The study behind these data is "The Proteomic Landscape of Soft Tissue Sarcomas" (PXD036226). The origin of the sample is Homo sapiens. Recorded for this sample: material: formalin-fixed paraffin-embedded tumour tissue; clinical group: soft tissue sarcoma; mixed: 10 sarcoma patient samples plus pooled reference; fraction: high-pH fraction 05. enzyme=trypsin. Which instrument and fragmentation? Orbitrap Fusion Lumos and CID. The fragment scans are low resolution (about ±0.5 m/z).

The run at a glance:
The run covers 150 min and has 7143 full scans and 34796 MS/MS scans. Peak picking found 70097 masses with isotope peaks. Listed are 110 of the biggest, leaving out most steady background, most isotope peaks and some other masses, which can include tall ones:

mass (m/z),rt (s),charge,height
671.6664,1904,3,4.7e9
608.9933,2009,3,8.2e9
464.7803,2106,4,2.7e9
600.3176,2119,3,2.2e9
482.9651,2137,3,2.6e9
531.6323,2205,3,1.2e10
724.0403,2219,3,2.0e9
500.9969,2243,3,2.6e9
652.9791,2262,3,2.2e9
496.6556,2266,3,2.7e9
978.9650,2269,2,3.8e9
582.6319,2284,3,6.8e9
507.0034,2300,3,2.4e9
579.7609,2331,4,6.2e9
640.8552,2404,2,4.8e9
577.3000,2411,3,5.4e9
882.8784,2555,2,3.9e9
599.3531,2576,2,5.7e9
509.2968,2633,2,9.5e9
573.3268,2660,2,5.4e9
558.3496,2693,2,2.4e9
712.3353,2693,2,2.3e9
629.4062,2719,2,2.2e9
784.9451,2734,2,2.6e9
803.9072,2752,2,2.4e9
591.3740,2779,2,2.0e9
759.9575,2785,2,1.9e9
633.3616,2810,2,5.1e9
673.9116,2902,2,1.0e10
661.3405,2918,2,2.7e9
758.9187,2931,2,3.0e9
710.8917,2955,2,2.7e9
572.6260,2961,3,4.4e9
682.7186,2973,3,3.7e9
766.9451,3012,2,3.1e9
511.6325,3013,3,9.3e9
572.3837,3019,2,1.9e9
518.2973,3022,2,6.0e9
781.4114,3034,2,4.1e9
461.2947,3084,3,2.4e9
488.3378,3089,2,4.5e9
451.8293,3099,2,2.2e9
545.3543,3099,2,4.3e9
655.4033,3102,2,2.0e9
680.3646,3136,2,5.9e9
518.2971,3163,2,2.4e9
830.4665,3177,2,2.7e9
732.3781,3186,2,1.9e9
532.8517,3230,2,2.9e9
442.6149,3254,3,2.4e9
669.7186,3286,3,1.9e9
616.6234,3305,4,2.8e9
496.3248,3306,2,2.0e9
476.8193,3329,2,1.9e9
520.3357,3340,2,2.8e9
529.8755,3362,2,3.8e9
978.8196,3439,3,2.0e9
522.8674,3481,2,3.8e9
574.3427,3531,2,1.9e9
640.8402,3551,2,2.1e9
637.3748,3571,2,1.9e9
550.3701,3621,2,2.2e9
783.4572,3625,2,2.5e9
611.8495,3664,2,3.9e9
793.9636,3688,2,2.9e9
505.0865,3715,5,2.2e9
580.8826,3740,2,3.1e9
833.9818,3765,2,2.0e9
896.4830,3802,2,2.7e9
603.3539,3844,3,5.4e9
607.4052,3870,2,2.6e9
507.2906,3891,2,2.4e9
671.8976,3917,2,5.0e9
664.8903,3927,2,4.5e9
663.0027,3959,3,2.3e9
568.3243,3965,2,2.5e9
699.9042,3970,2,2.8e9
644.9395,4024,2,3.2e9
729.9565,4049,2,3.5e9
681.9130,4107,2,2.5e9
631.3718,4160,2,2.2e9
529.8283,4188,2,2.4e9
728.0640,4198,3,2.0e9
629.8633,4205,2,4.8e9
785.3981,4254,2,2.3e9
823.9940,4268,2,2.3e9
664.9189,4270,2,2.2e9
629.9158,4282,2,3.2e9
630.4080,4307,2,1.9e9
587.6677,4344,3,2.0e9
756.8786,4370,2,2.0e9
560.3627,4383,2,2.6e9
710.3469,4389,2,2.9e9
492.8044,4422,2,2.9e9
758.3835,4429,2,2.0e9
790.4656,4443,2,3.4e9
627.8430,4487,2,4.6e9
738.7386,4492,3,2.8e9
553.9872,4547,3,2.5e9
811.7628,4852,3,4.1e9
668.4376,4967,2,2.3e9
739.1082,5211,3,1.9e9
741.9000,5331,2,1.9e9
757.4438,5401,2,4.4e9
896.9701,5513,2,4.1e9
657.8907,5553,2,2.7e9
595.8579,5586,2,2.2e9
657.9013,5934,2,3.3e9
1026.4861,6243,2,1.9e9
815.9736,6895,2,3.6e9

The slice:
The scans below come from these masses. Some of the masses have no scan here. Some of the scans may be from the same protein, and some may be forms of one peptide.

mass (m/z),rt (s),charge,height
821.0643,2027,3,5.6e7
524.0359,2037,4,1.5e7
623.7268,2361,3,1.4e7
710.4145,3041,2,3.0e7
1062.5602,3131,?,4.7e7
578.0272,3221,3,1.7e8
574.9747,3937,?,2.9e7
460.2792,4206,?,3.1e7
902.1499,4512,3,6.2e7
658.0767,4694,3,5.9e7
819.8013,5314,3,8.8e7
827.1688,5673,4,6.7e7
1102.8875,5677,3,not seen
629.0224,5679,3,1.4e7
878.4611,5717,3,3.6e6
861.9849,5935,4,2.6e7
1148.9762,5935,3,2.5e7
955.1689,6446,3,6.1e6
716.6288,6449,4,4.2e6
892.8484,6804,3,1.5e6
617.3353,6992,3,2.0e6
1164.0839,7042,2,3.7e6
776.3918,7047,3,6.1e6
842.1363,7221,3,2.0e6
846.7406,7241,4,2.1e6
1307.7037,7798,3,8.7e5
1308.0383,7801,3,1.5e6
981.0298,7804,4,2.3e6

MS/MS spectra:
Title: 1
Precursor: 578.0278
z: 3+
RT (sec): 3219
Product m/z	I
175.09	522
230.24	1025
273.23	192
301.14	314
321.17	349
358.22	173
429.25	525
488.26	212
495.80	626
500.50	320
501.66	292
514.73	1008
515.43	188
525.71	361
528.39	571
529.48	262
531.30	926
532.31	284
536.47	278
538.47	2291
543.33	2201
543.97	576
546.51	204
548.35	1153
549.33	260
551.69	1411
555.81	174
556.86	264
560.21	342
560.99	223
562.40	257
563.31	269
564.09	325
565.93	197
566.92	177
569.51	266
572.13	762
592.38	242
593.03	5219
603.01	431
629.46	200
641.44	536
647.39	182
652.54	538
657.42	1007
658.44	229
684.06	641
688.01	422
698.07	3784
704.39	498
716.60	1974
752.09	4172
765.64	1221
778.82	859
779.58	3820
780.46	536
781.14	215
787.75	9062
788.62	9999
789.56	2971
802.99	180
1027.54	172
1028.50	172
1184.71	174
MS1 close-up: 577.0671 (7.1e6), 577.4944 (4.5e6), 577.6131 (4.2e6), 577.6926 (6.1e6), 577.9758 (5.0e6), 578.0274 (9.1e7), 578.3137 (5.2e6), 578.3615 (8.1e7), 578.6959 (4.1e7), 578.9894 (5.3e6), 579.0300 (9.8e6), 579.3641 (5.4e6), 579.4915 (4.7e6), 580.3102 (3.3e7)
Proposed peptides:
  [TMT6plex]-AGAVE[Methyl]K[TMT6plex]GVPLYR: 0.90
Protein: Alpha-enolase (ENO1, P06733)
Annotation: 175.09: y1; 301.14: b1; 321.17: y2-17; 358.22: b2; 429.25: b3; 514.73: b6^2; 528.39: b4; 529.48: b4 isotope; 531.30: y7^2 or y4-17; 543.33: b7^2; 548.35: y4; 549.33: y4 isotope; 572.13: prec-18^3; 593.03: b8^2; 603.01: y8^2; 629.46: y5-18; 641.44: b9^2; 647.39: y5; 652.54: y9^2; 688.01: y10^2; 698.07: b10^2; 704.39: y6; 716.60: y11^2; 779.58: b11^2; 1184.71: b8

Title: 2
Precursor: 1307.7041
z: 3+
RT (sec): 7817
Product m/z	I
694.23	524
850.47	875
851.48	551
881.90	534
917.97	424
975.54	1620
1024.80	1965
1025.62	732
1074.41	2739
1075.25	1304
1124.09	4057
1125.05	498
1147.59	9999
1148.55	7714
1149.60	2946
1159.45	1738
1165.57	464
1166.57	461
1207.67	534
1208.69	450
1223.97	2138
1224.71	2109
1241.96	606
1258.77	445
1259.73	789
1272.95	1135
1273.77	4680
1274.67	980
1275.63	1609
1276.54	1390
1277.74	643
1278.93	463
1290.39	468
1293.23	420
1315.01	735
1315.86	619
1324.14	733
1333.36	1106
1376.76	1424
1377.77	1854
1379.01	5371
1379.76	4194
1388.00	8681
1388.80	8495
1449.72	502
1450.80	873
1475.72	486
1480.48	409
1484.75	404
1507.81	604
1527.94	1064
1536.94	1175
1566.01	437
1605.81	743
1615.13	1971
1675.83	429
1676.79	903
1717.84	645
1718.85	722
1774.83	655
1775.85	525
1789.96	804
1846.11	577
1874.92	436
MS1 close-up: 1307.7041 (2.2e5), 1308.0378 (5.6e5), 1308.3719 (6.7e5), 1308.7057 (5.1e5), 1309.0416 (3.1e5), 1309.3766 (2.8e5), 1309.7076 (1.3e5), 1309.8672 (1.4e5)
Proposed peptides:
  [TMT6plex]-LIHEQDLEWLQQADVVVAEVTQPSLGVGYELGR: 0.90
Protein: 5-hydroxymethyl-dUMP N-hydrolase (DNPH1, O43598)
Annotation: 694.23: y6; 850.47: y8 or b5; 881.90: b12^2; 1024.80: b15^2; 1074.41: b16^2; 1124.09: b17^2; 1147.59: y11; 1148.55: y11 isotope; 1159.45: b18^2; 1207.67: b8; 1208.69: b8 isotope; 1223.97: b19^2; 1272.95: b20^2; 1275.63: y12; 1276.54: y12 isotope; 1376.76: y13; 1379.01: b22-18^2; 1388.00: b22^2; 1475.72: y14; 1675.83: y16; 1774.83: y17; 1775.85: y17 isotope; 1789.96: y32^2

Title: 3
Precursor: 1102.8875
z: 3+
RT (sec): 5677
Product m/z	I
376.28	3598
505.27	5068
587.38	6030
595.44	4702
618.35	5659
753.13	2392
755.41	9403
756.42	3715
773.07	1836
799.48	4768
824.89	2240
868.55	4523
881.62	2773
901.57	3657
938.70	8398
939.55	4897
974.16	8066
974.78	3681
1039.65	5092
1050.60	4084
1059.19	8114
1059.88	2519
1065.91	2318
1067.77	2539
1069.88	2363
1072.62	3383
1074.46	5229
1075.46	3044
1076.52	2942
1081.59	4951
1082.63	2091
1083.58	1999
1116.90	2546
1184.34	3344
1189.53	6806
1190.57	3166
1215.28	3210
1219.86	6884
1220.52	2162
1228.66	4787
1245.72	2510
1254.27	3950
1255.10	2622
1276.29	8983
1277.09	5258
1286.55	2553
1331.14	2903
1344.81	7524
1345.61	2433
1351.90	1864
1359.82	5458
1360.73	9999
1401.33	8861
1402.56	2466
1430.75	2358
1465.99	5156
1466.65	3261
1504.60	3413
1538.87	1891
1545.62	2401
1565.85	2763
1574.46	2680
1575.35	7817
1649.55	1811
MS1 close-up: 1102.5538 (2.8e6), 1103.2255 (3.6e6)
Proposed peptides:
  [TMT6plex]-K[TMT6plex]PDC[Carbamidomethyl]DDWESGLNAMEC[Carbamidomethyl]ALHLEK[TMT6plex] selected as M+1: 0.85
Protein: Ferritin heavy chain (FTH1, P02794)
Annotation: 376.28: y1; 505.27: y2; 587.38: b1; 595.44: b6^2; 618.35: y3; 753.13: b8^2; 755.41: y4; 756.42: y4 isotope; 773.07: y11^2; 799.48: b3; 824.89: b10^2; 868.55: y5; 881.62: b11^2; 901.57: y14^2; 938.70: b12^2; 939.55: y6; 974.16: b13^2; 1039.65: b14^2; 1059.19: y16^2; 1074.46: b5; 1075.46: b5 isotope; 1116.90: y17^2; 1184.34: b16^2; 1189.53: b6; 1190.57: b6 isotope; 1219.86: b17^2; 1228.66: y8; 1254.27: y19^2; 1276.29: b18^2; 1344.81: b19^2; 1359.82: y9 or y21^2; 1401.33: b20^2; 1430.75: y10; 1465.99: b21^2; 1504.60: b8

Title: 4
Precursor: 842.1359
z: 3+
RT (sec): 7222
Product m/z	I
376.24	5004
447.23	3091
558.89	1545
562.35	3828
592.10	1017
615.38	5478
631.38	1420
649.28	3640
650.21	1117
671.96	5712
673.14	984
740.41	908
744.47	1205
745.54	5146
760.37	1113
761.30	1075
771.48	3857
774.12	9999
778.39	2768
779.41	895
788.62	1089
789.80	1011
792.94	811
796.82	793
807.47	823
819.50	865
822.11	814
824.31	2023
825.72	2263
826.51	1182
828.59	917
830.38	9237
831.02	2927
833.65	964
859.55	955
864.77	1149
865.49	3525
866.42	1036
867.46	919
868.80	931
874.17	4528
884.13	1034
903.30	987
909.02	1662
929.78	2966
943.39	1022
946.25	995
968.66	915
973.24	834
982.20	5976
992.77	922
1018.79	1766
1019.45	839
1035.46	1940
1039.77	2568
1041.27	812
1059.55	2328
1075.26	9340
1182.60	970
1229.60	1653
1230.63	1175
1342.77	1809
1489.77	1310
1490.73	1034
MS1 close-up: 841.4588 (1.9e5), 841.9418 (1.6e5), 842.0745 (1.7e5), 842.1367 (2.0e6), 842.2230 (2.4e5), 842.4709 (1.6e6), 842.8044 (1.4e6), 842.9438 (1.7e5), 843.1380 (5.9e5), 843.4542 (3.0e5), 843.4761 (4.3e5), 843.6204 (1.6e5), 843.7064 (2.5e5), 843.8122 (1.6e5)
Proposed peptides:
  [TMT6plex]-GPYDVANLGLLFGLSESDAK[TMT6plex]: 0.99
Protein: Ribonuclease P protein subunit p30 (RPP30, P78346)
Annotation: 376.24: y1; 447.23: y2; 562.35: y3; 615.38: b10^2; 631.38: y4-18; 649.28: y4; 650.21: y4 isotope; 671.96: b11^2; 745.54: b12^2; 760.37: y5-18; 774.12: b13^2; 778.39: y5; 779.41: y5 isotope; 830.38: b14^2; 865.49: y6; 866.42: y6 isotope; 874.17: b15^2; 973.24: b17-18^2; 982.20: b17^2; 1035.46: y8; 1039.77: b18^2; 1059.55: b8; 1075.26: b19^2; 1182.60: y9; 1229.60: b10; 1230.63: b10 isotope; 1342.77: b11; 1489.77: b12; 1490.73: b12 isotope

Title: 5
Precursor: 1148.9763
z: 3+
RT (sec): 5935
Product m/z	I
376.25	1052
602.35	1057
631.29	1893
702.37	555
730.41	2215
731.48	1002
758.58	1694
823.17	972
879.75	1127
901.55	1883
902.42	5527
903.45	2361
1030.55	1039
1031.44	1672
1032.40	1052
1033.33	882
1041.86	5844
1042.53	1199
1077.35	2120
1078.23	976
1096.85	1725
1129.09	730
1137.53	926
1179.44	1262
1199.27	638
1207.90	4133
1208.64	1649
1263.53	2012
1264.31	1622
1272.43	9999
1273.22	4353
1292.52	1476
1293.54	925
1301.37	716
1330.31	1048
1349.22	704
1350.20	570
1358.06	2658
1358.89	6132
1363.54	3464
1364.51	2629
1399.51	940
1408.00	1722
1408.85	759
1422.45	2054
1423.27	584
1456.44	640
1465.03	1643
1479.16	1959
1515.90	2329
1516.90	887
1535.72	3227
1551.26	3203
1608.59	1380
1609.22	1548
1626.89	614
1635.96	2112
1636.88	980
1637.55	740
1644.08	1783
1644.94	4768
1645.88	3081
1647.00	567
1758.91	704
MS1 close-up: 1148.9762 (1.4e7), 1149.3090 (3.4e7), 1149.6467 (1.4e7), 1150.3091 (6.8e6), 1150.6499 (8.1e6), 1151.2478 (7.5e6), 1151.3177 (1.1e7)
Proposed peptides:
  [TMT6plex]-DATNVGDEGGFAPNILENK[TMT6plex]E[Methyl]GLELLK[TMT6plex]: 0.55
  [TMT6plex]-DATNVGDEGGFAPNILE[Methyl]NK[TMT6plex]EGLELLK[TMT6plex]: 0.20
Protein: Alpha-enolase (ENO1, P06733), if the peptide is right
Annotation (first sequence): 376.25: y1; 602.35: y3; 631.29: b4; 702.37: a5; 730.41: b5; 731.48: y4; 758.58: y9^2; 823.17: y10^2; 879.75: y11^2; 901.55: y6; 902.42: b7; 903.45: b7 isotope; 1031.44: b8; 1032.40: b8 isotope; 1041.86: y14^2; 1077.35: y15^2; 1179.44: y17^2; 1207.90: y18^2; 1272.43: y19^2; 1292.52: b11; 1293.54: b11 isotope; 1301.37: b21^2; 1358.06: b22^2 or y21^2; 1363.54: b12; 1364.51: b12 isotope; 1408.00: y22^2; 1422.45: b23^2; 1465.03: y23^2; 1479.16: b24^2; 1515.90: y9; 1516.90: y9 isotope; 1535.72: b25^2; 1551.26: y25^2; 1626.89: y10-18; 1644.94: y10; 1645.88: y10 isotope

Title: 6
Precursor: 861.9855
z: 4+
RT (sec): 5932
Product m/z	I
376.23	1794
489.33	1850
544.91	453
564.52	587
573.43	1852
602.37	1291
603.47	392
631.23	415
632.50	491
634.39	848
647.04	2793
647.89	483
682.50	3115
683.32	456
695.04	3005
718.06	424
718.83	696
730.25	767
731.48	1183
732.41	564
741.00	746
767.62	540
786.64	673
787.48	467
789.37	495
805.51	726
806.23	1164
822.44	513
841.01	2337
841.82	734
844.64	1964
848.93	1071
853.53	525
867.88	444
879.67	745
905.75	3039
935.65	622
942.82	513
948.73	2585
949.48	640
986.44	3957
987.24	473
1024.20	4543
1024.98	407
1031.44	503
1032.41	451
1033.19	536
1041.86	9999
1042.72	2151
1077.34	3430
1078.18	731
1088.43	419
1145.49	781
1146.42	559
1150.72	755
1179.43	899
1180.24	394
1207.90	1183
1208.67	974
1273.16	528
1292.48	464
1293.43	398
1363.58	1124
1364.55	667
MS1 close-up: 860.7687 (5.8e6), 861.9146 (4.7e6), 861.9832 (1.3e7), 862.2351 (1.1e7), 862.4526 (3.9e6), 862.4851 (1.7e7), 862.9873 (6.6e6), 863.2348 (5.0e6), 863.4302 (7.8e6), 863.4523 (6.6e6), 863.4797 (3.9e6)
Proposed peptides:
  [TMT6plex]-DATNVGDEGGFAPNILE[Methyl]NK[TMT6plex]EGLELLK[TMT6plex]: 0.40
  [TMT6plex]-DATNVGDEGGFAPNILENK[TMT6plex]E[Methyl]GLELLK[TMT6plex]: 0.40
Protein: Alpha-enolase (ENO1, P06733), if the peptide is right
Annotation (first sequence): 376.23: y1; 489.33: y2; 573.43: b10^2; 602.37: y3; 603.47: y3 isotope; 631.23: b4; 647.04: b11^2; 682.50: b12^2; 695.04: y14^3; 731.48: y4; 732.41: y4 isotope; 844.64: y5 or b15^2; 879.67: y11^2; 1031.44: b8; 1041.86: y14^2; 1077.34: y15^2; 1088.43: b9; 1145.49: b10; 1146.42: b10 isotope; 1150.72: y16^2; 1179.43: y17^2; 1207.90: y18^2; 1292.48: b11; 1293.43: b11 isotope; 1363.58: b12; 1364.55: b12 isotope

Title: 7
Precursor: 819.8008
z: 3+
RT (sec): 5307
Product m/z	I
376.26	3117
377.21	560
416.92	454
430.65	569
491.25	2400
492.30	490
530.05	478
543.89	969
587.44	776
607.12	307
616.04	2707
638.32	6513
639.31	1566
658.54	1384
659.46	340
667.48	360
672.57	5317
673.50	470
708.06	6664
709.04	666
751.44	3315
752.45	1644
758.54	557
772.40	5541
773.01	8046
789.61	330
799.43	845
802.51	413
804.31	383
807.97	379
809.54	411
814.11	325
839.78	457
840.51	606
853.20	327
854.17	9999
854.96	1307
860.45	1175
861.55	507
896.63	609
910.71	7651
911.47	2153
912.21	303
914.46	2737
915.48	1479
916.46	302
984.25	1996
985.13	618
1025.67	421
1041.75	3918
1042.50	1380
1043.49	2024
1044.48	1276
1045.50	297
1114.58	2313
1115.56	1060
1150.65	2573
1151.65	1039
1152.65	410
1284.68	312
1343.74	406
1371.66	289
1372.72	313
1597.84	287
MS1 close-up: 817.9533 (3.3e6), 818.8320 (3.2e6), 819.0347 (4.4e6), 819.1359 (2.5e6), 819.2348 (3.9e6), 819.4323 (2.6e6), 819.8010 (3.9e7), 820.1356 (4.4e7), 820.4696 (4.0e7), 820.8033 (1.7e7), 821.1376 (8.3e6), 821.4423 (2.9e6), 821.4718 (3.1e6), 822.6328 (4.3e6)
Proposed peptides: unidentified

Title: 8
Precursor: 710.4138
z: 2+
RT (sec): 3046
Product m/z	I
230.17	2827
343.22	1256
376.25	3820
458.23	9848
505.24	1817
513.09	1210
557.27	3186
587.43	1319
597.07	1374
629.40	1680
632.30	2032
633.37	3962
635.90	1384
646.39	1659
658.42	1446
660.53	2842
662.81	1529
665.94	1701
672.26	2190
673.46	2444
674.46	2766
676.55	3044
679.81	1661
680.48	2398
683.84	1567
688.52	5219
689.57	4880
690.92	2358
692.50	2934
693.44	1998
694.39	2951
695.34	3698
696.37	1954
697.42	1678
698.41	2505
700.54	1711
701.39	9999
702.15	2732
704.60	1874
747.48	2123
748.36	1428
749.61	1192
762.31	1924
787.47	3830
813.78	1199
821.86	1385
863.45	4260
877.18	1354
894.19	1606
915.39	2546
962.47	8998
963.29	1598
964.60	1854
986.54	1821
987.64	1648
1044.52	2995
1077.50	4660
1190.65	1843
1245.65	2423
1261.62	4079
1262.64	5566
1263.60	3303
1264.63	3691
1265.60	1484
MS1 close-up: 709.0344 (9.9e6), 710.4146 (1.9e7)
Proposed peptides:
  [TMT6plex]-LN[Deamidated]VTEQEK[TMT6plex]: 0.99
Protein: Alpha-enolase (ENO1, P06733)
Annotation: 343.22: b1; 376.25: y1; 458.23: b2; 505.24: y2; 557.27: b3; 633.37: y3; 658.42: b4; 701.39: prec-18^2; 762.31: y4; 787.47: b5; 863.45: y5; 915.39: b6; 962.47: y6; 963.29: y6 isotope; 1044.52: b7; 1077.50: y7

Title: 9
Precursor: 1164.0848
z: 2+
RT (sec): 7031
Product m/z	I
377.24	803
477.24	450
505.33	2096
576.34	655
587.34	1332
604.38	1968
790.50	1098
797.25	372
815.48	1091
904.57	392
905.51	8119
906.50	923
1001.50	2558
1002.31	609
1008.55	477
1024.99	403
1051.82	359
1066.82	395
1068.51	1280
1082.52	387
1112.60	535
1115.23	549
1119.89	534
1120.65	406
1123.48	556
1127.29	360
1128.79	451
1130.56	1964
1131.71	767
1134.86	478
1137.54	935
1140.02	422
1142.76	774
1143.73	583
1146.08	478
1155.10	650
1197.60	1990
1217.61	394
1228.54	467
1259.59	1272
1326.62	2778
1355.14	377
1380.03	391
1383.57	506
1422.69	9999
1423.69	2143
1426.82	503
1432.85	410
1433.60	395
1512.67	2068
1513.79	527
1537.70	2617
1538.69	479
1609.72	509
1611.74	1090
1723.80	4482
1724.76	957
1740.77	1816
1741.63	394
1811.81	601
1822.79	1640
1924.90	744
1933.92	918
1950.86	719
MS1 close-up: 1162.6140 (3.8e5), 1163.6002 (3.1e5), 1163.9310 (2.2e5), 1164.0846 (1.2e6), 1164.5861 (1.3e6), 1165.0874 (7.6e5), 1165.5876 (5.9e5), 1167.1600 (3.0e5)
Proposed peptides:
  [TMT6plex]-FQVWDYEEGEVEALLDR: 0.99
Protein: 5-hydroxymethyl-dUMP N-hydrolase (DNPH1, O43598)
Annotation: 377.24: b1; 477.24: a2; 505.33: b2; 576.34: a3; 587.34: y5 or b3-17; 604.38: b3; 790.50: b4; 815.48: y7; 905.51: b5; 906.50: b5 isotope; 1001.50: y9; 1002.31: y9 isotope; 1068.51: b6; 1112.60: y10-18; 1130.56: y10; 1131.71: y10 isotope; 1155.10: prec-18^2; 1197.60: b7; 1259.59: y11; 1326.62: b8; 1383.57: b9; 1422.69: y12; 1423.69: y12 isotope; 1512.67: b10; 1513.79: b10 isotope; 1537.70: y13; 1538.69: y13 isotope; 1611.74: b11; 1723.80: y14; 1724.76: y14 isotope; 1740.77: b12; 1741.63: b12 isotope; 1811.81: b13; 1822.79: y15; 1924.90: b14; 1933.92: y16-17; 1950.86: y16

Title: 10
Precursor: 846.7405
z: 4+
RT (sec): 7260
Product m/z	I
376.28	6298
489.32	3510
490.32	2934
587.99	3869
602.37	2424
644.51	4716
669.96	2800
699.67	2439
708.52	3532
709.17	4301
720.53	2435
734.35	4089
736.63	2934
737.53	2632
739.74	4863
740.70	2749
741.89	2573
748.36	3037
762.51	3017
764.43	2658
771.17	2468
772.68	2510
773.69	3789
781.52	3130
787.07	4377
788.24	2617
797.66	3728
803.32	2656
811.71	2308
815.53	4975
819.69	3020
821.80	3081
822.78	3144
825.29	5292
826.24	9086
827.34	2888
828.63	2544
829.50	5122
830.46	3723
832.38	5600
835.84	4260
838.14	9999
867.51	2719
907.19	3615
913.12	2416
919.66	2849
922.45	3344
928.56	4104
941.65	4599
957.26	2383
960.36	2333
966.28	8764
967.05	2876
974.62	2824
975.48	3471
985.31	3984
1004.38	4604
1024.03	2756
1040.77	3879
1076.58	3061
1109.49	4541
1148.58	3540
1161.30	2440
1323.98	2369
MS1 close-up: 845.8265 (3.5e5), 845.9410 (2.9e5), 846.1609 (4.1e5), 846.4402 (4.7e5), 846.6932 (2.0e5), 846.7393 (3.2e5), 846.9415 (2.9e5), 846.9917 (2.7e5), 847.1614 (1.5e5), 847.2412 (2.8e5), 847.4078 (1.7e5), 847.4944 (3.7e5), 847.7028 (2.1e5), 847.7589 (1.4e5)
Proposed peptides:
  [TMT6plex]-EK[TMT6plex]VETELQGVC[Carbamidomethyl]DTVLGLLDSHLIK[TMT6plex]: 0.99
Protein: 14-3-3 protein sigma (SFN, P31947)
Annotation: 376.28: y1; 489.32: y2; 587.99: b6^2; 602.37: y3; 644.51: b7^2; 708.52: b8^2; 739.74: y4; 740.70: y4 isotope; 815.53: b3; 907.19: y14^2; 941.65: y6; 974.62: b13^2; 985.31: y16^2; 1024.03: b14^2; 1109.49: b16^2; 1161.30: y19-18^2

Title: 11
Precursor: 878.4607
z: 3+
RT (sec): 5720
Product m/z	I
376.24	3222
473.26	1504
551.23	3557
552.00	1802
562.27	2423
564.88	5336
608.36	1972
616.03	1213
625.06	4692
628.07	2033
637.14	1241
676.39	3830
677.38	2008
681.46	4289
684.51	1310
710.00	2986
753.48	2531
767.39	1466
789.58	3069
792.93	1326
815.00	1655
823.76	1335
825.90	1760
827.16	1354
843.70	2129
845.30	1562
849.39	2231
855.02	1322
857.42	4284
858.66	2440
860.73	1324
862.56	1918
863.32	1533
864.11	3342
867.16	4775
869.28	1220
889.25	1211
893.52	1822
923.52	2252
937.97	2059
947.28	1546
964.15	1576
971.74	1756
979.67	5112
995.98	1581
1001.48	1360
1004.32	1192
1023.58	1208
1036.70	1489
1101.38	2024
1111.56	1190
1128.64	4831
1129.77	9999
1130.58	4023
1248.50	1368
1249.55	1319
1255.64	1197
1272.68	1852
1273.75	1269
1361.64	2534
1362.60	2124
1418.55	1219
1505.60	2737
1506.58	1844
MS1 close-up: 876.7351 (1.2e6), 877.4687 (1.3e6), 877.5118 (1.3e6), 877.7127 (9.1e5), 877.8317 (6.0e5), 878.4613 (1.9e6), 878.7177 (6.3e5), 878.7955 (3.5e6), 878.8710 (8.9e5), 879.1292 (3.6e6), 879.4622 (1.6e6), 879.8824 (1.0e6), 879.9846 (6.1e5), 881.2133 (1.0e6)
Proposed peptides:
  [TMT6plex]-DPQNC[Carbamidomethyl]QEFLGSPELINWK[TMT6plex]: 0.99
Protein: Glycine N-acyltransferase (GLYAT, Q6IB77)
Annotation: 376.24: y1; 551.23: b7^2; 562.27: y2; 564.88: y7^2; 608.36: y8^2; 637.14: y9^2; 676.39: y3; 677.38: y3 isotope; 681.46: b9^2; 684.51: y10-18^2 or b4; 710.00: b10^2; 753.48: b11^2; 767.39: y11^2; 789.58: y4; 792.93: b12-18^2; 857.42: b13-18^2; 979.67: b15^2; 1023.58: y15-18^2; 1036.70: b16^2; 1101.38: b7; 1111.56: y7-17; 1128.64: y7; 1129.77: b17^2; 1248.50: b8; 1249.55: b8 isotope; 1255.64: y9-17; 1272.68: y9; 1273.75: y9 isotope; 1361.64: b9; 1362.60: b9 isotope; 1418.55: b10; 1505.60: b11; 1506.58: b11 isotope

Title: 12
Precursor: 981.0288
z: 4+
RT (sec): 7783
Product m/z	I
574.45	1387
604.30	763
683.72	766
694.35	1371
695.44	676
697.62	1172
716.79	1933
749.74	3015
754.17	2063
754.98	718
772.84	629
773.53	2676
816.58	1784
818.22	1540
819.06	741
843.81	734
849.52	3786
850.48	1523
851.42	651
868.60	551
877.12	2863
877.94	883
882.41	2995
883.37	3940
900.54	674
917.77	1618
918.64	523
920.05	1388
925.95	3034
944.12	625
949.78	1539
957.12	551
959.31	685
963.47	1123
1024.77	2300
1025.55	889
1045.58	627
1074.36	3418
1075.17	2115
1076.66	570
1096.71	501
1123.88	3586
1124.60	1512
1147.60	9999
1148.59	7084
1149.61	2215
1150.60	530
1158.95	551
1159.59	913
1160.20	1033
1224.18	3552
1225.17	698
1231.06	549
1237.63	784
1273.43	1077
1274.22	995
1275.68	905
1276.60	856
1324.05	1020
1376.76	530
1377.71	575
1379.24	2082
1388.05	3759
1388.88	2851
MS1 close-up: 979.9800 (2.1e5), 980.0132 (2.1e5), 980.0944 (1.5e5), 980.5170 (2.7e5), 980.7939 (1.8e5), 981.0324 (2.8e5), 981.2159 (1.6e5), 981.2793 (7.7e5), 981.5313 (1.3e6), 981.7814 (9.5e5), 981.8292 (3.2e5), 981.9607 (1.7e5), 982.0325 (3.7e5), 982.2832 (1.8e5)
The same neutral mass as scan 2, in a different charge state. Recurring here: that scan's b16^2, b17^2, b18^2, b20^2, b22^2, y6, y11 and y12.
Proposed peptides:
  [TMT6plex]-LIHEQDLEWLQQADVVVAEVTQPSLGVGYELGR: 0.99
Protein: 5-hydroxymethyl-dUMP N-hydrolase (DNPH1, O43598)
Annotation: 574.45: y11^2; 604.30: b8^2; 694.35: y6; 695.44: y6 isotope; 697.62: b9^2; 754.17: b10^2; 818.22: b11^2; 917.77: b13^2; 963.47: y9; 1024.77: b15^2; 1074.36: b16^2; 1123.88: b17^2; 1147.60: y11; 1148.59: y11 isotope; 1159.59: b18^2; 1273.43: b20^2; 1275.68: y12; 1276.60: y12 isotope; 1324.05: b21^2; 1388.05: b22^2

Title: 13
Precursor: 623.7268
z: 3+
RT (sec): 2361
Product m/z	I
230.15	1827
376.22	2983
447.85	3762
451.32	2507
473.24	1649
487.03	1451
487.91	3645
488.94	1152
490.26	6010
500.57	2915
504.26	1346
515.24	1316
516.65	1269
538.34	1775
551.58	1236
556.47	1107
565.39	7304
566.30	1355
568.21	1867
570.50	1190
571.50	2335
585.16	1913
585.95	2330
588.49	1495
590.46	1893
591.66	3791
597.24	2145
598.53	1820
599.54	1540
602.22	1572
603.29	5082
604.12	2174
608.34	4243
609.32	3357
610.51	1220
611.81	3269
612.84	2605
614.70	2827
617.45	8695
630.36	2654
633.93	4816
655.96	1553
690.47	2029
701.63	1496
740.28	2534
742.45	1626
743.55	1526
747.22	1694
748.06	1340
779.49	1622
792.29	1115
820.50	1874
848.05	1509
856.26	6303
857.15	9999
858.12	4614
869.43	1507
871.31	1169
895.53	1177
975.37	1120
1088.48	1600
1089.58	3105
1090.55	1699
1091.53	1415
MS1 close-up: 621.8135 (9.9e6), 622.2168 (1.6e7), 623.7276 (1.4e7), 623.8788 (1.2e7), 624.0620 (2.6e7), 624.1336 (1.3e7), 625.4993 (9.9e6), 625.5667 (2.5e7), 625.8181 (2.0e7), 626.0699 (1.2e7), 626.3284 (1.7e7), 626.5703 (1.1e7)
Proposed peptides:
  [TMT6plex]-GVSK[TMT6plex]AVEHINK[TMT6plex]: 0.99
Protein: Alpha-enolase (ENO1, P06733)
Annotation: 376.22: y1; 451.32: b5^2; 473.24: b3; 490.26: y2; 556.47: b7-18^2; 565.39: b7^2; 603.29: y3; 604.12: y3 isotope; 633.93: b8^2; 740.28: y4; 742.45: y9^2; 792.29: y10^2; 869.43: y5

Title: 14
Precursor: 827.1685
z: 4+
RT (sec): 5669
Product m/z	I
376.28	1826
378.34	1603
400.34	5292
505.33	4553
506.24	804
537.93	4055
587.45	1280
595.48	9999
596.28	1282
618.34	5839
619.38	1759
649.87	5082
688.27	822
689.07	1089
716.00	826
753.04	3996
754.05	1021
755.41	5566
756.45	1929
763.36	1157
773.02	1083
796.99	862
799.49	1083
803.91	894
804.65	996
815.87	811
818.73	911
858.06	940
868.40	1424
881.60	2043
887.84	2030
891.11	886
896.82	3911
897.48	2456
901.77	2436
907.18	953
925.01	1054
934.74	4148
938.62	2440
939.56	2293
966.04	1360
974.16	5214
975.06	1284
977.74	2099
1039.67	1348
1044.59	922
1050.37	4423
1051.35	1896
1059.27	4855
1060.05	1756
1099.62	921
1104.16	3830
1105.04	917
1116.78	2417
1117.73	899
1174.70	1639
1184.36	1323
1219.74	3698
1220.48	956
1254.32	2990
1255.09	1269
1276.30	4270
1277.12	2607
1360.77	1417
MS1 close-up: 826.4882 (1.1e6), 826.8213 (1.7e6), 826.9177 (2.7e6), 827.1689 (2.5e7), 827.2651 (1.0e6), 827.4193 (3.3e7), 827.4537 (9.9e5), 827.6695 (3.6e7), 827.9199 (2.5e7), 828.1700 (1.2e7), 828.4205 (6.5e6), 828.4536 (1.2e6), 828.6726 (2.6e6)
Proposed peptides:
  [TMT6plex]-K[TMT6plex]PDC[Carbamidomethyl]DDWESGLNAMEC[Carbamidomethyl]ALHLEK[TMT6plex]: 0.99
Protein: Ferritin heavy chain (FTH1, P02794)
Annotation: 376.28: y1; 378.34: y4^2; 400.34: b3^2; 505.33: y2; 506.24: y2 isotope; 537.93: b5^2; 587.45: b1; 595.48: b6^2; 618.34: y3; 619.38: y3 isotope; 688.27: b7^2; 716.00: y10^2; 753.04: b8^2; 755.41: y4; 756.45: y4 isotope; 773.02: y11^2; 799.49: b3; 858.06: y13^2; 868.40: y5; 881.60: b11^2; 896.82: b19^3; 901.77: y14^2; 907.18: y21^3; 934.74: b20^3; 938.62: b12^2; 966.04: y15^2; 974.16: b13^2; 977.74: b21^3; 1039.67: b14^2; 1059.27: y16^2; 1099.62: y7; 1104.16: b15^2; 1116.78: y17^2; 1184.36: b16^2; 1219.74: b17^2; 1254.32: y19^2; 1276.30: b18^2

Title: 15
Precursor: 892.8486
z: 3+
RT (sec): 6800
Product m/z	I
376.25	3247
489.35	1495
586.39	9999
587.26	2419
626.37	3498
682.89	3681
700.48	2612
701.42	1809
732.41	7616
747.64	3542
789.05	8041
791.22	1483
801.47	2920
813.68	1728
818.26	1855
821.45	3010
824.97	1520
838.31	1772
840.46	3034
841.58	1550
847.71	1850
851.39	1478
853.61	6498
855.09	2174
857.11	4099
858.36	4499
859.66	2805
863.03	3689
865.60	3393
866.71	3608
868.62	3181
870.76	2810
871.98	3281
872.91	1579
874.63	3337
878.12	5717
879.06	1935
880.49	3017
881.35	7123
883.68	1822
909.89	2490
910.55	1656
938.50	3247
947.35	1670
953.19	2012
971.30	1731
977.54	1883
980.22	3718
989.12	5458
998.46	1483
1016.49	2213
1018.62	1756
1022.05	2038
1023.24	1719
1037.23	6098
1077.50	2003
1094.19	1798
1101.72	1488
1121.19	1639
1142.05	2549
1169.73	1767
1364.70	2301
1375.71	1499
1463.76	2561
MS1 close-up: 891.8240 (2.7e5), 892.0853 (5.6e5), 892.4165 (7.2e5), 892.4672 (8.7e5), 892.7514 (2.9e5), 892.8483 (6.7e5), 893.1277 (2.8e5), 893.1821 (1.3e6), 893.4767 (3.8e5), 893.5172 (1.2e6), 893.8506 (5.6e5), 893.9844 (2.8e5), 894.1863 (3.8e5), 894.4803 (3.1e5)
Proposed peptides:
  [TMT6plex]-VTFN[Deamidated]GLNQM[Oxidation]IVIELGTNPLK[TMT6plex]: 0.70
  [TMT6plex]-VTFNGLN[Deamidated]QM[Oxidation]IVIELGTNPLK[TMT6plex]: 0.15
  [TMT6plex]-VTFNGLNQ[Deamidated]M[Oxidation]IVIELGTNPLK[TMT6plex]: 0.10
Protein: Decorin (DCN, P07585)
Annotation (first sequence): 376.25: y1; 489.35: y2; 586.39: y3; 587.26: y3 isotope; 682.89: b10^2; 700.48: y4; 732.41: b11^2; 789.05: b12^2; 801.47: y5; 851.39: y13^2; 853.61: b13^2; 858.36: y6; 909.89: b14^2; 938.50: b15^2; 980.22: b16-18^2; 989.12: b16^2; 1037.23: b17-18^2; 1142.05: b19-18^2; 1364.70: b10; 1463.76: b11

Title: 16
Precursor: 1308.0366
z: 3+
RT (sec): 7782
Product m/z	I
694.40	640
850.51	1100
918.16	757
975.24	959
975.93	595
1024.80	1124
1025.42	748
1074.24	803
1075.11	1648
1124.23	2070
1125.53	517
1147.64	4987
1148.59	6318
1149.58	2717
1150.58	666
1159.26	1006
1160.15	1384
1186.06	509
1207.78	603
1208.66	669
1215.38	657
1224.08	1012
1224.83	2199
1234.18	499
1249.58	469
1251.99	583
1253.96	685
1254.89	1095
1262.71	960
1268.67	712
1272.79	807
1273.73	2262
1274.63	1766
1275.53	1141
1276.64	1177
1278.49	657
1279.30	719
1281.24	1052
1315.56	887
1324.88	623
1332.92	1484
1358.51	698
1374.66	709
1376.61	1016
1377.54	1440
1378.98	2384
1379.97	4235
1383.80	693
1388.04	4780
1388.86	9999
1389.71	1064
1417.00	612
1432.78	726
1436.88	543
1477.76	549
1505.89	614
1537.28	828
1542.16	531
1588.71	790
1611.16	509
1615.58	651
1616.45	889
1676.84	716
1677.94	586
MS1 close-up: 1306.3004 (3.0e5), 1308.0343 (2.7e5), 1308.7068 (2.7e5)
Proposed peptides:
  [TMT6plex]-LIHEQDLEWLQQADVVVAEVTQPSLGVGYELGR selected as M+1: 0.25
  [TMT6plex]-LIHEQ[Deamidated]DLEWLQQADVVVAEVTQPSLGVGYELGR: 0.20
  [TMT6plex]-LIHEQDLEWLQQ[Deamidated]ADVVVAEVTQPSLGVGYELGR: 0.15
  [TMT6plex]-LIHEQDLEWLQ[Deamidated]QADVVVAEVTQPSLGVGYELGR: 0.15
Protein: 5-hydroxymethyl-dUMP N-hydrolase (DNPH1, O43598), if the peptide is right
Annotation (first sequence): 694.40: y6; 850.51: y8 or b5; 975.24: b14^2; 1024.80: b15^2; 1074.24: b16^2; 1147.64: y11; 1159.26: b18^2; 1207.78: b8; 1224.08: b19^2; 1376.61: y13 or b9-17; 1378.98: b22-18^2; 1388.04: b22^2

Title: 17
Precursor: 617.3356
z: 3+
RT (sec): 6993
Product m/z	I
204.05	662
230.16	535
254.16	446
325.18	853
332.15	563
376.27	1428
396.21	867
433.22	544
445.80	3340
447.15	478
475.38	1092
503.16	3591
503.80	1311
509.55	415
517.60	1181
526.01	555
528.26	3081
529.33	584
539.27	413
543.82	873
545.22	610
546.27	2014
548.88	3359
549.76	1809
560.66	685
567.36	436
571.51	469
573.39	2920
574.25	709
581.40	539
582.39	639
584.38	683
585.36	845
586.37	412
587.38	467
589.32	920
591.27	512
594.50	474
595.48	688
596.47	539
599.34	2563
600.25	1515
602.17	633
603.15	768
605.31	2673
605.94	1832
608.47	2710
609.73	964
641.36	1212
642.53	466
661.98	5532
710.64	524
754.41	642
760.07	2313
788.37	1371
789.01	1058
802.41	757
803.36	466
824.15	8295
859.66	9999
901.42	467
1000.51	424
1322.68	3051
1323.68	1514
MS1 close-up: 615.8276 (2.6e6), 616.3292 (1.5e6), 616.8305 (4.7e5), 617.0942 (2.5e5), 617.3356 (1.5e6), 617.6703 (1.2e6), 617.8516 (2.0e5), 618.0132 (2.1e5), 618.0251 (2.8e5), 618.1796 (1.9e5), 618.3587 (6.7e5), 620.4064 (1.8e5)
Proposed peptides:
  [TMT6plex]-LAMQEFM[Oxidation]ILPVGAAN: 0.90
Protein: Alpha-enolase (ENO1, P06733)
Annotation: 204.05: y2; 332.15: y4; 396.21: b2-18; 475.38: b6^2; 528.26: y6; 529.33: y6 isotope; 545.22: b3; 548.88: b7^2; 605.31: b8^2; 641.36: y7; 642.53: y7 isotope; 661.98: b9^2; 710.64: b10^2; 754.41: y8; 760.07: b11^2; 788.37: b12^2; 802.41: b5; 803.36: b5 isotope; 824.15: b13^2; 859.66: b14^2; 901.42: y9; 1322.68: b9; 1323.68: b9 isotope

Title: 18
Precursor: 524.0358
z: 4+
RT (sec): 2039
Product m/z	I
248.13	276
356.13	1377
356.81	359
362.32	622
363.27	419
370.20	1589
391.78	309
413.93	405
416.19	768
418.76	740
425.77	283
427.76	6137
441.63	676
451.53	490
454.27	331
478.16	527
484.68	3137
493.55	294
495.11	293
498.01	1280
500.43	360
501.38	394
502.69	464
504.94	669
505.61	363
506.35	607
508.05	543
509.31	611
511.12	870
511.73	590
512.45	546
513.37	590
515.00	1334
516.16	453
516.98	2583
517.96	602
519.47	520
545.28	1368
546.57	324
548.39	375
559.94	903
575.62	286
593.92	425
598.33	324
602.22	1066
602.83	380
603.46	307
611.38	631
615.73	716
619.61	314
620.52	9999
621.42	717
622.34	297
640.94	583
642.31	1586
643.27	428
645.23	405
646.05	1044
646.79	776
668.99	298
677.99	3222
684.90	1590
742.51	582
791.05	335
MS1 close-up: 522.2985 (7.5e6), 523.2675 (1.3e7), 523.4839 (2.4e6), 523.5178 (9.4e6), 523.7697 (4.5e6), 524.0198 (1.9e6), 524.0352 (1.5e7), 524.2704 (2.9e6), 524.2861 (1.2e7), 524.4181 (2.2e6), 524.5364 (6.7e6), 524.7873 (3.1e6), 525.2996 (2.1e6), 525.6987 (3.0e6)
Proposed peptides:
  [TMT6plex]-GEEGHDPK[TMT6plex]E[Methyl]PEQLR: 0.80
  [TMT6plex]-GEEGHDPK[TMT6plex]EPE[Methyl]QLR: 0.05
Protein: Heterogeneous nuclear ribonucleoprotein A3 (HNRNPA3, P51991)
Annotation (first sequence): 370.20: b5^2; 427.76: b6^2; 484.68: b9^3; 498.01: y10^3; 516.98: y11^3 or b10^3; 545.28: y4 or b3; 559.94: y12^3 or b11^3; 602.22: b4; 620.52: y8^2; 642.31: y5; 643.27: y5 isotope; 646.05: b8-18^2; 677.99: y9^2

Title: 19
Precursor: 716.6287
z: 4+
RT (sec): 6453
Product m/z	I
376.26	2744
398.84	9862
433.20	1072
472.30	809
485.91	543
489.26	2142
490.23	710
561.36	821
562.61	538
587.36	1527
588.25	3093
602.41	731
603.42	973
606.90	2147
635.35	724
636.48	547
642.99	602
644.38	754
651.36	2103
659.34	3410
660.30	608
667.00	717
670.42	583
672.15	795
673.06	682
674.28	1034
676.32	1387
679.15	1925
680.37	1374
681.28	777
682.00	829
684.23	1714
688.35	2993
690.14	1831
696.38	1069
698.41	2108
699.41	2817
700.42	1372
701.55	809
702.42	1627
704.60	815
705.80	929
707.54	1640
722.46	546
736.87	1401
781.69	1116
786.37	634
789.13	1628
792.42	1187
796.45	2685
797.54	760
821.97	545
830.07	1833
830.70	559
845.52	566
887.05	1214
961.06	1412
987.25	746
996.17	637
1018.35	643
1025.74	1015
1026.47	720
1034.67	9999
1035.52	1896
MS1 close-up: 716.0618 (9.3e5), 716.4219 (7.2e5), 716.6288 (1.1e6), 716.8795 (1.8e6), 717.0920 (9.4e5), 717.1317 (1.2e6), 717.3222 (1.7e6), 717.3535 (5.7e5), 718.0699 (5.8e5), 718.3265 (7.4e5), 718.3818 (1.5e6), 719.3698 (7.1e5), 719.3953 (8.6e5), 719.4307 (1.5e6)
Proposed peptides:
  [TMT6plex]-DQVGEDNWQQFSEQFPPLLK[TMT6plex]: 0.99
Protein: Transportin-2 (TNPO2, O14787)
Annotation: 376.26: y1; 398.84: y5^2; 472.30: y2-17 or y6^2; 489.26: y2; 490.23: y2 isotope; 602.41: y3; 644.38: y9^2; 699.41: y4; 700.42: y4 isotope; 789.13: b11^2; 796.45: y5; 797.54: y5 isotope; 961.06: b14^2; 996.17: y14^2; 1034.67: b15^2

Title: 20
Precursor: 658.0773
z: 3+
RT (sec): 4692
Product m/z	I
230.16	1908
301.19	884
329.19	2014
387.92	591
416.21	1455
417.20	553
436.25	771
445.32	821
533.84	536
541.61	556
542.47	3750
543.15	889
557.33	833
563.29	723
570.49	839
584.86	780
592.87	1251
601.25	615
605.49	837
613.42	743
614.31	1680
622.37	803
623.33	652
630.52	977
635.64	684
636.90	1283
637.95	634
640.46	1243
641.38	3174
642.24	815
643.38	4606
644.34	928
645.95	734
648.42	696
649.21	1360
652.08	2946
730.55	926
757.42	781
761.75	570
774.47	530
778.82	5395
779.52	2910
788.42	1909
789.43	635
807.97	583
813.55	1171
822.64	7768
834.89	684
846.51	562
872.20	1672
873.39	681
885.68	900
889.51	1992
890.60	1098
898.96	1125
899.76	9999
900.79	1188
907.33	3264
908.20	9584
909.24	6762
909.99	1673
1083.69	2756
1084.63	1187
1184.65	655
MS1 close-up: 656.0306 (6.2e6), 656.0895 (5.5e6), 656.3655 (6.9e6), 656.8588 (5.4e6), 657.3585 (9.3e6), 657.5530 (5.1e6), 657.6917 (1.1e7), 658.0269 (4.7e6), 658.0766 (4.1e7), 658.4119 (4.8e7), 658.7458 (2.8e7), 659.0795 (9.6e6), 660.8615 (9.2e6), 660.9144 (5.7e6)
Proposed peptides:
  [TMT6plex]-VSPGAFTPLVK[TMT6plex]LER: 0.99
Protein: Decorin (DCN, P07585)
Annotation: 301.19: a1; 329.19: b1; 387.92: y4^2; 416.21: b2; 436.25: b7-18^2; 445.32: b7^2; 542.47: y7^2; 592.87: y8^2; 613.42: a5; 641.38: b5; 642.24: b5 isotope; 652.08: prec-18^3; 730.55: y11^2; 757.42: y4-17; 774.47: y4; 778.82: y12^2 or b11^2; 788.42: b6; 789.43: b6 isotope; 813.55: y13-18^2; 822.64: y13^2; 834.89: b12^2; 889.51: b7; 890.60: b7 isotope; 899.76: b13^2; 1083.69: y7; 1084.63: y7 isotope; 1184.65: y8

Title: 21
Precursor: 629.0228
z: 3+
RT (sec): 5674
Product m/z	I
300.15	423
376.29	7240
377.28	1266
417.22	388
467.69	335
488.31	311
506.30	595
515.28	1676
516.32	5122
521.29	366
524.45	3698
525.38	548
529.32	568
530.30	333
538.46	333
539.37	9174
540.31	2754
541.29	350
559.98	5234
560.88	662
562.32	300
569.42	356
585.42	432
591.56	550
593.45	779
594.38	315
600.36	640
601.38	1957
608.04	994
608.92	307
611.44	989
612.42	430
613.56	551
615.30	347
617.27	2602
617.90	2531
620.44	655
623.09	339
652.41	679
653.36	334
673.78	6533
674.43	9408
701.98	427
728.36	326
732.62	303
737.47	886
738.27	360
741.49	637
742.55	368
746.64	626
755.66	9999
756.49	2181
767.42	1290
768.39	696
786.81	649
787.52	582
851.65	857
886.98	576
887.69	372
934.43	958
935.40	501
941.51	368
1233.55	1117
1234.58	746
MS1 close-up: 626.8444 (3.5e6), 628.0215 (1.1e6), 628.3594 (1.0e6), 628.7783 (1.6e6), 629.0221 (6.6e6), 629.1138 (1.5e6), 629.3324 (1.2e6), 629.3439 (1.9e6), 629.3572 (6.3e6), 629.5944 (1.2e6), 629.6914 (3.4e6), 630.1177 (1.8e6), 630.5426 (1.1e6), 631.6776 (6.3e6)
Proposed peptides:
  [TMT6plex]-YISPDQ[Deamidated]LADLYK[TMT6plex]: 0.80
Protein: Alpha-enolase (ENO1, P06733), if the peptide is right
Annotation: 376.29: y1; 377.28: y1 isotope; 488.31: b2-18; 506.30: b2; 515.28: b7-18^2; 521.29: y2-18; 524.45: b7^2; 539.37: y2; 540.31: y2 isotope; 559.98: b8^2; 593.45: b3; 594.38: b3 isotope; 617.27: b9^2; 652.41: y3; 653.36: y3 isotope; 673.78: b10^2; 755.66: b11^2; 767.42: y4; 768.39: y4 isotope; 934.43: b6; 935.40: b6 isotope; 1233.55: b9; 1234.58: b9 isotope

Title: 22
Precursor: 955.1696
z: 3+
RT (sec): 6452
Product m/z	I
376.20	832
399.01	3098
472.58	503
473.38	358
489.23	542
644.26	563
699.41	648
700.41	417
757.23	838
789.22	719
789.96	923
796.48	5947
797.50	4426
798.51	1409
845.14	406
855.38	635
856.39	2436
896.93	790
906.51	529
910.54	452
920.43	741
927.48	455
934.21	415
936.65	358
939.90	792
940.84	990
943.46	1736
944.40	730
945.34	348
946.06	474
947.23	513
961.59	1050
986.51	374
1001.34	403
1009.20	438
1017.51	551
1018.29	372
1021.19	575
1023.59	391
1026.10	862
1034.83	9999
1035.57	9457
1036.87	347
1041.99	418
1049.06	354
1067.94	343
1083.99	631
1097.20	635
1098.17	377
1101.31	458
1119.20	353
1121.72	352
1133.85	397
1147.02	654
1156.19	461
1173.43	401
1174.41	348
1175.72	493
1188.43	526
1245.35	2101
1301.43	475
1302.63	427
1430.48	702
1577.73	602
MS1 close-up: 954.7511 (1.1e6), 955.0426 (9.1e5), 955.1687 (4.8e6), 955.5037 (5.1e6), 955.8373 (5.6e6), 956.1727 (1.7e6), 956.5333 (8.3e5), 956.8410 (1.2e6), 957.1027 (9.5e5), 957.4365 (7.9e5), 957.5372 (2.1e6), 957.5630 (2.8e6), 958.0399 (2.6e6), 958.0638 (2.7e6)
The same neutral mass as scan 19, at another charge and at about the same time. The peaks in common include that scan's b15^2, y1, y2, y4, y5 and y5^2.
Proposed peptides:
  [TMT6plex]-DQVGEDNWQQFSEQFPPLLK[TMT6plex]: 0.99
Protein: Transportin-2 (TNPO2, O14787)
Annotation: 376.20: y1; 399.01: y5^2; 489.23: y2; 699.41: y4; 796.48: y5; 855.38: b6-18; 856.39: b6-17; 896.93: b13^2; 943.46: y6; 944.40: y6 isotope; 1034.83: b15^2; 1173.43: b8; 1174.41: b8 isotope; 1301.43: b9

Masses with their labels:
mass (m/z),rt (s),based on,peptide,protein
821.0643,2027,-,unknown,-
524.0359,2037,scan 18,[TMT6plex]-GEEGHDPK[TMT6plex]E[Methyl]PEQLR (site uncertain),HNRNPA3
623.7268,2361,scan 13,[TMT6plex]-GVSK[TMT6plex]AVEHINK[TMT6plex],ENO1
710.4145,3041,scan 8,[TMT6plex]-LN[Deamidated]VTEQEK[TMT6plex],ENO1
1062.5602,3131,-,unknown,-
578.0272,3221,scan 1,[TMT6plex]-AGAVE[Methyl]K[TMT6plex]GVPLYR,ENO1
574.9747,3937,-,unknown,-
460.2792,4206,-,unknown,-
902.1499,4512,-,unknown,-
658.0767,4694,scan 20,[TMT6plex]-VSPGAFTPLVK[TMT6plex]LER,DCN
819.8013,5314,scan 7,unknown,-
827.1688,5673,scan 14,[TMT6plex]-K[TMT6plex]PDC[Carbamidomethyl]DDWESGLNAMEC[Carbamidomethyl]ALHLEK[TMT6plex],FTH1
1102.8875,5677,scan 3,[TMT6plex]-K[TMT6plex]PDC[Carbamidomethyl]DDWESGLNAMEC[Carbamidomethyl]ALHLEK[TMT6plex] selected as M+1,FTH1
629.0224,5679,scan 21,[TMT6plex]-YISPDQ[Deamidated]LADLYK[TMT6plex] (uncertain),"ENO1, if the peptide is right"
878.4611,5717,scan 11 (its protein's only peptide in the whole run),[TMT6plex]-DPQNC[Carbamidomethyl]QEFLGSPELINWK[TMT6plex],GLYAT (rests on one peptide)
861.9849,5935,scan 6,[TMT6plex]-DATNVGDEGGFAPNILE[Methyl]NK[TMT6plex]EGLELLK[TMT6plex] (only a guess),"ENO1, if the peptide is right"
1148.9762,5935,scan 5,[TMT6plex]-DATNVGDEGGFAPNILENK[TMT6plex]E[Methyl]GLELLK[TMT6plex] (uncertain),"ENO1, if the peptide is right"
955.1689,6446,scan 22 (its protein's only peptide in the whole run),[TMT6plex]-DQVGEDNWQQFSEQFPPLLK[TMT6plex],TNPO2 (rests on one peptide)
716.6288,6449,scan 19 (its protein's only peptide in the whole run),[TMT6plex]-DQVGEDNWQQFSEQFPPLLK[TMT6plex],TNPO2 (rests on one peptide)
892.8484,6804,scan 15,[TMT6plex]-VTFN[Deamidated]GLNQM[Oxidation]IVIELGTNPLK[TMT6plex] (site uncertain),DCN
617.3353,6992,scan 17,[TMT6plex]-LAMQEFM[Oxidation]ILPVGAAN,ENO1
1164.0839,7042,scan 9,[TMT6plex]-FQVWDYEEGEVEALLDR,DNPH1
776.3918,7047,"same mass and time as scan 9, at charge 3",[TMT6plex]-FQVWDYEEGEVEALLDR,DNPH1
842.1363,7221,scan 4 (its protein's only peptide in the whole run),[TMT6plex]-GPYDVANLGLLFGLSESDAK[TMT6plex],RPP30 (rests on one peptide)
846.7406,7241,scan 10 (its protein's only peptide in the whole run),[TMT6plex]-EK[TMT6plex]VETELQGVC[Carbamidomethyl]DTVLGLLDSHLIK[TMT6plex],SFN (rests on one peptide)
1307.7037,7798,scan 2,[TMT6plex]-LIHEQDLEWLQQADVVVAEVTQPSLGVGYELGR,DNPH1
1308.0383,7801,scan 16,[TMT6plex]-LIHEQDLEWLQQADVVVAEVTQPSLGVGYELGR selected as M+1 (only a guess),"DNPH1, if the peptide is right"
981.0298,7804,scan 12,[TMT6plex]-LIHEQDLEWLQQADVVVAEVTQPSLGVGYELGR,DNPH1

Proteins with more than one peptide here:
- Scans 1, 8, 13 and 17: 4 peptides of Alpha-enolase (ENO1, P06733). These scans cover residues 61-71, 82-89, 121-132 and 163-177 of its 434 residues. Scans 5, 6 and 21 may belong here too.
- Scans 2, 9 and 12: 2 peptides of 5-hydroxymethyl-dUMP N-hydrolase (DNPH1, O43598). These scans cover residues 75-107 and 140-156 of its 174 residues. Scan 16 may belong here too.
- Scans 15 and 20: 2 peptides of Decorin (DCN, P07585). These scans cover residues 120-133 and 168-187 of its 359 residues.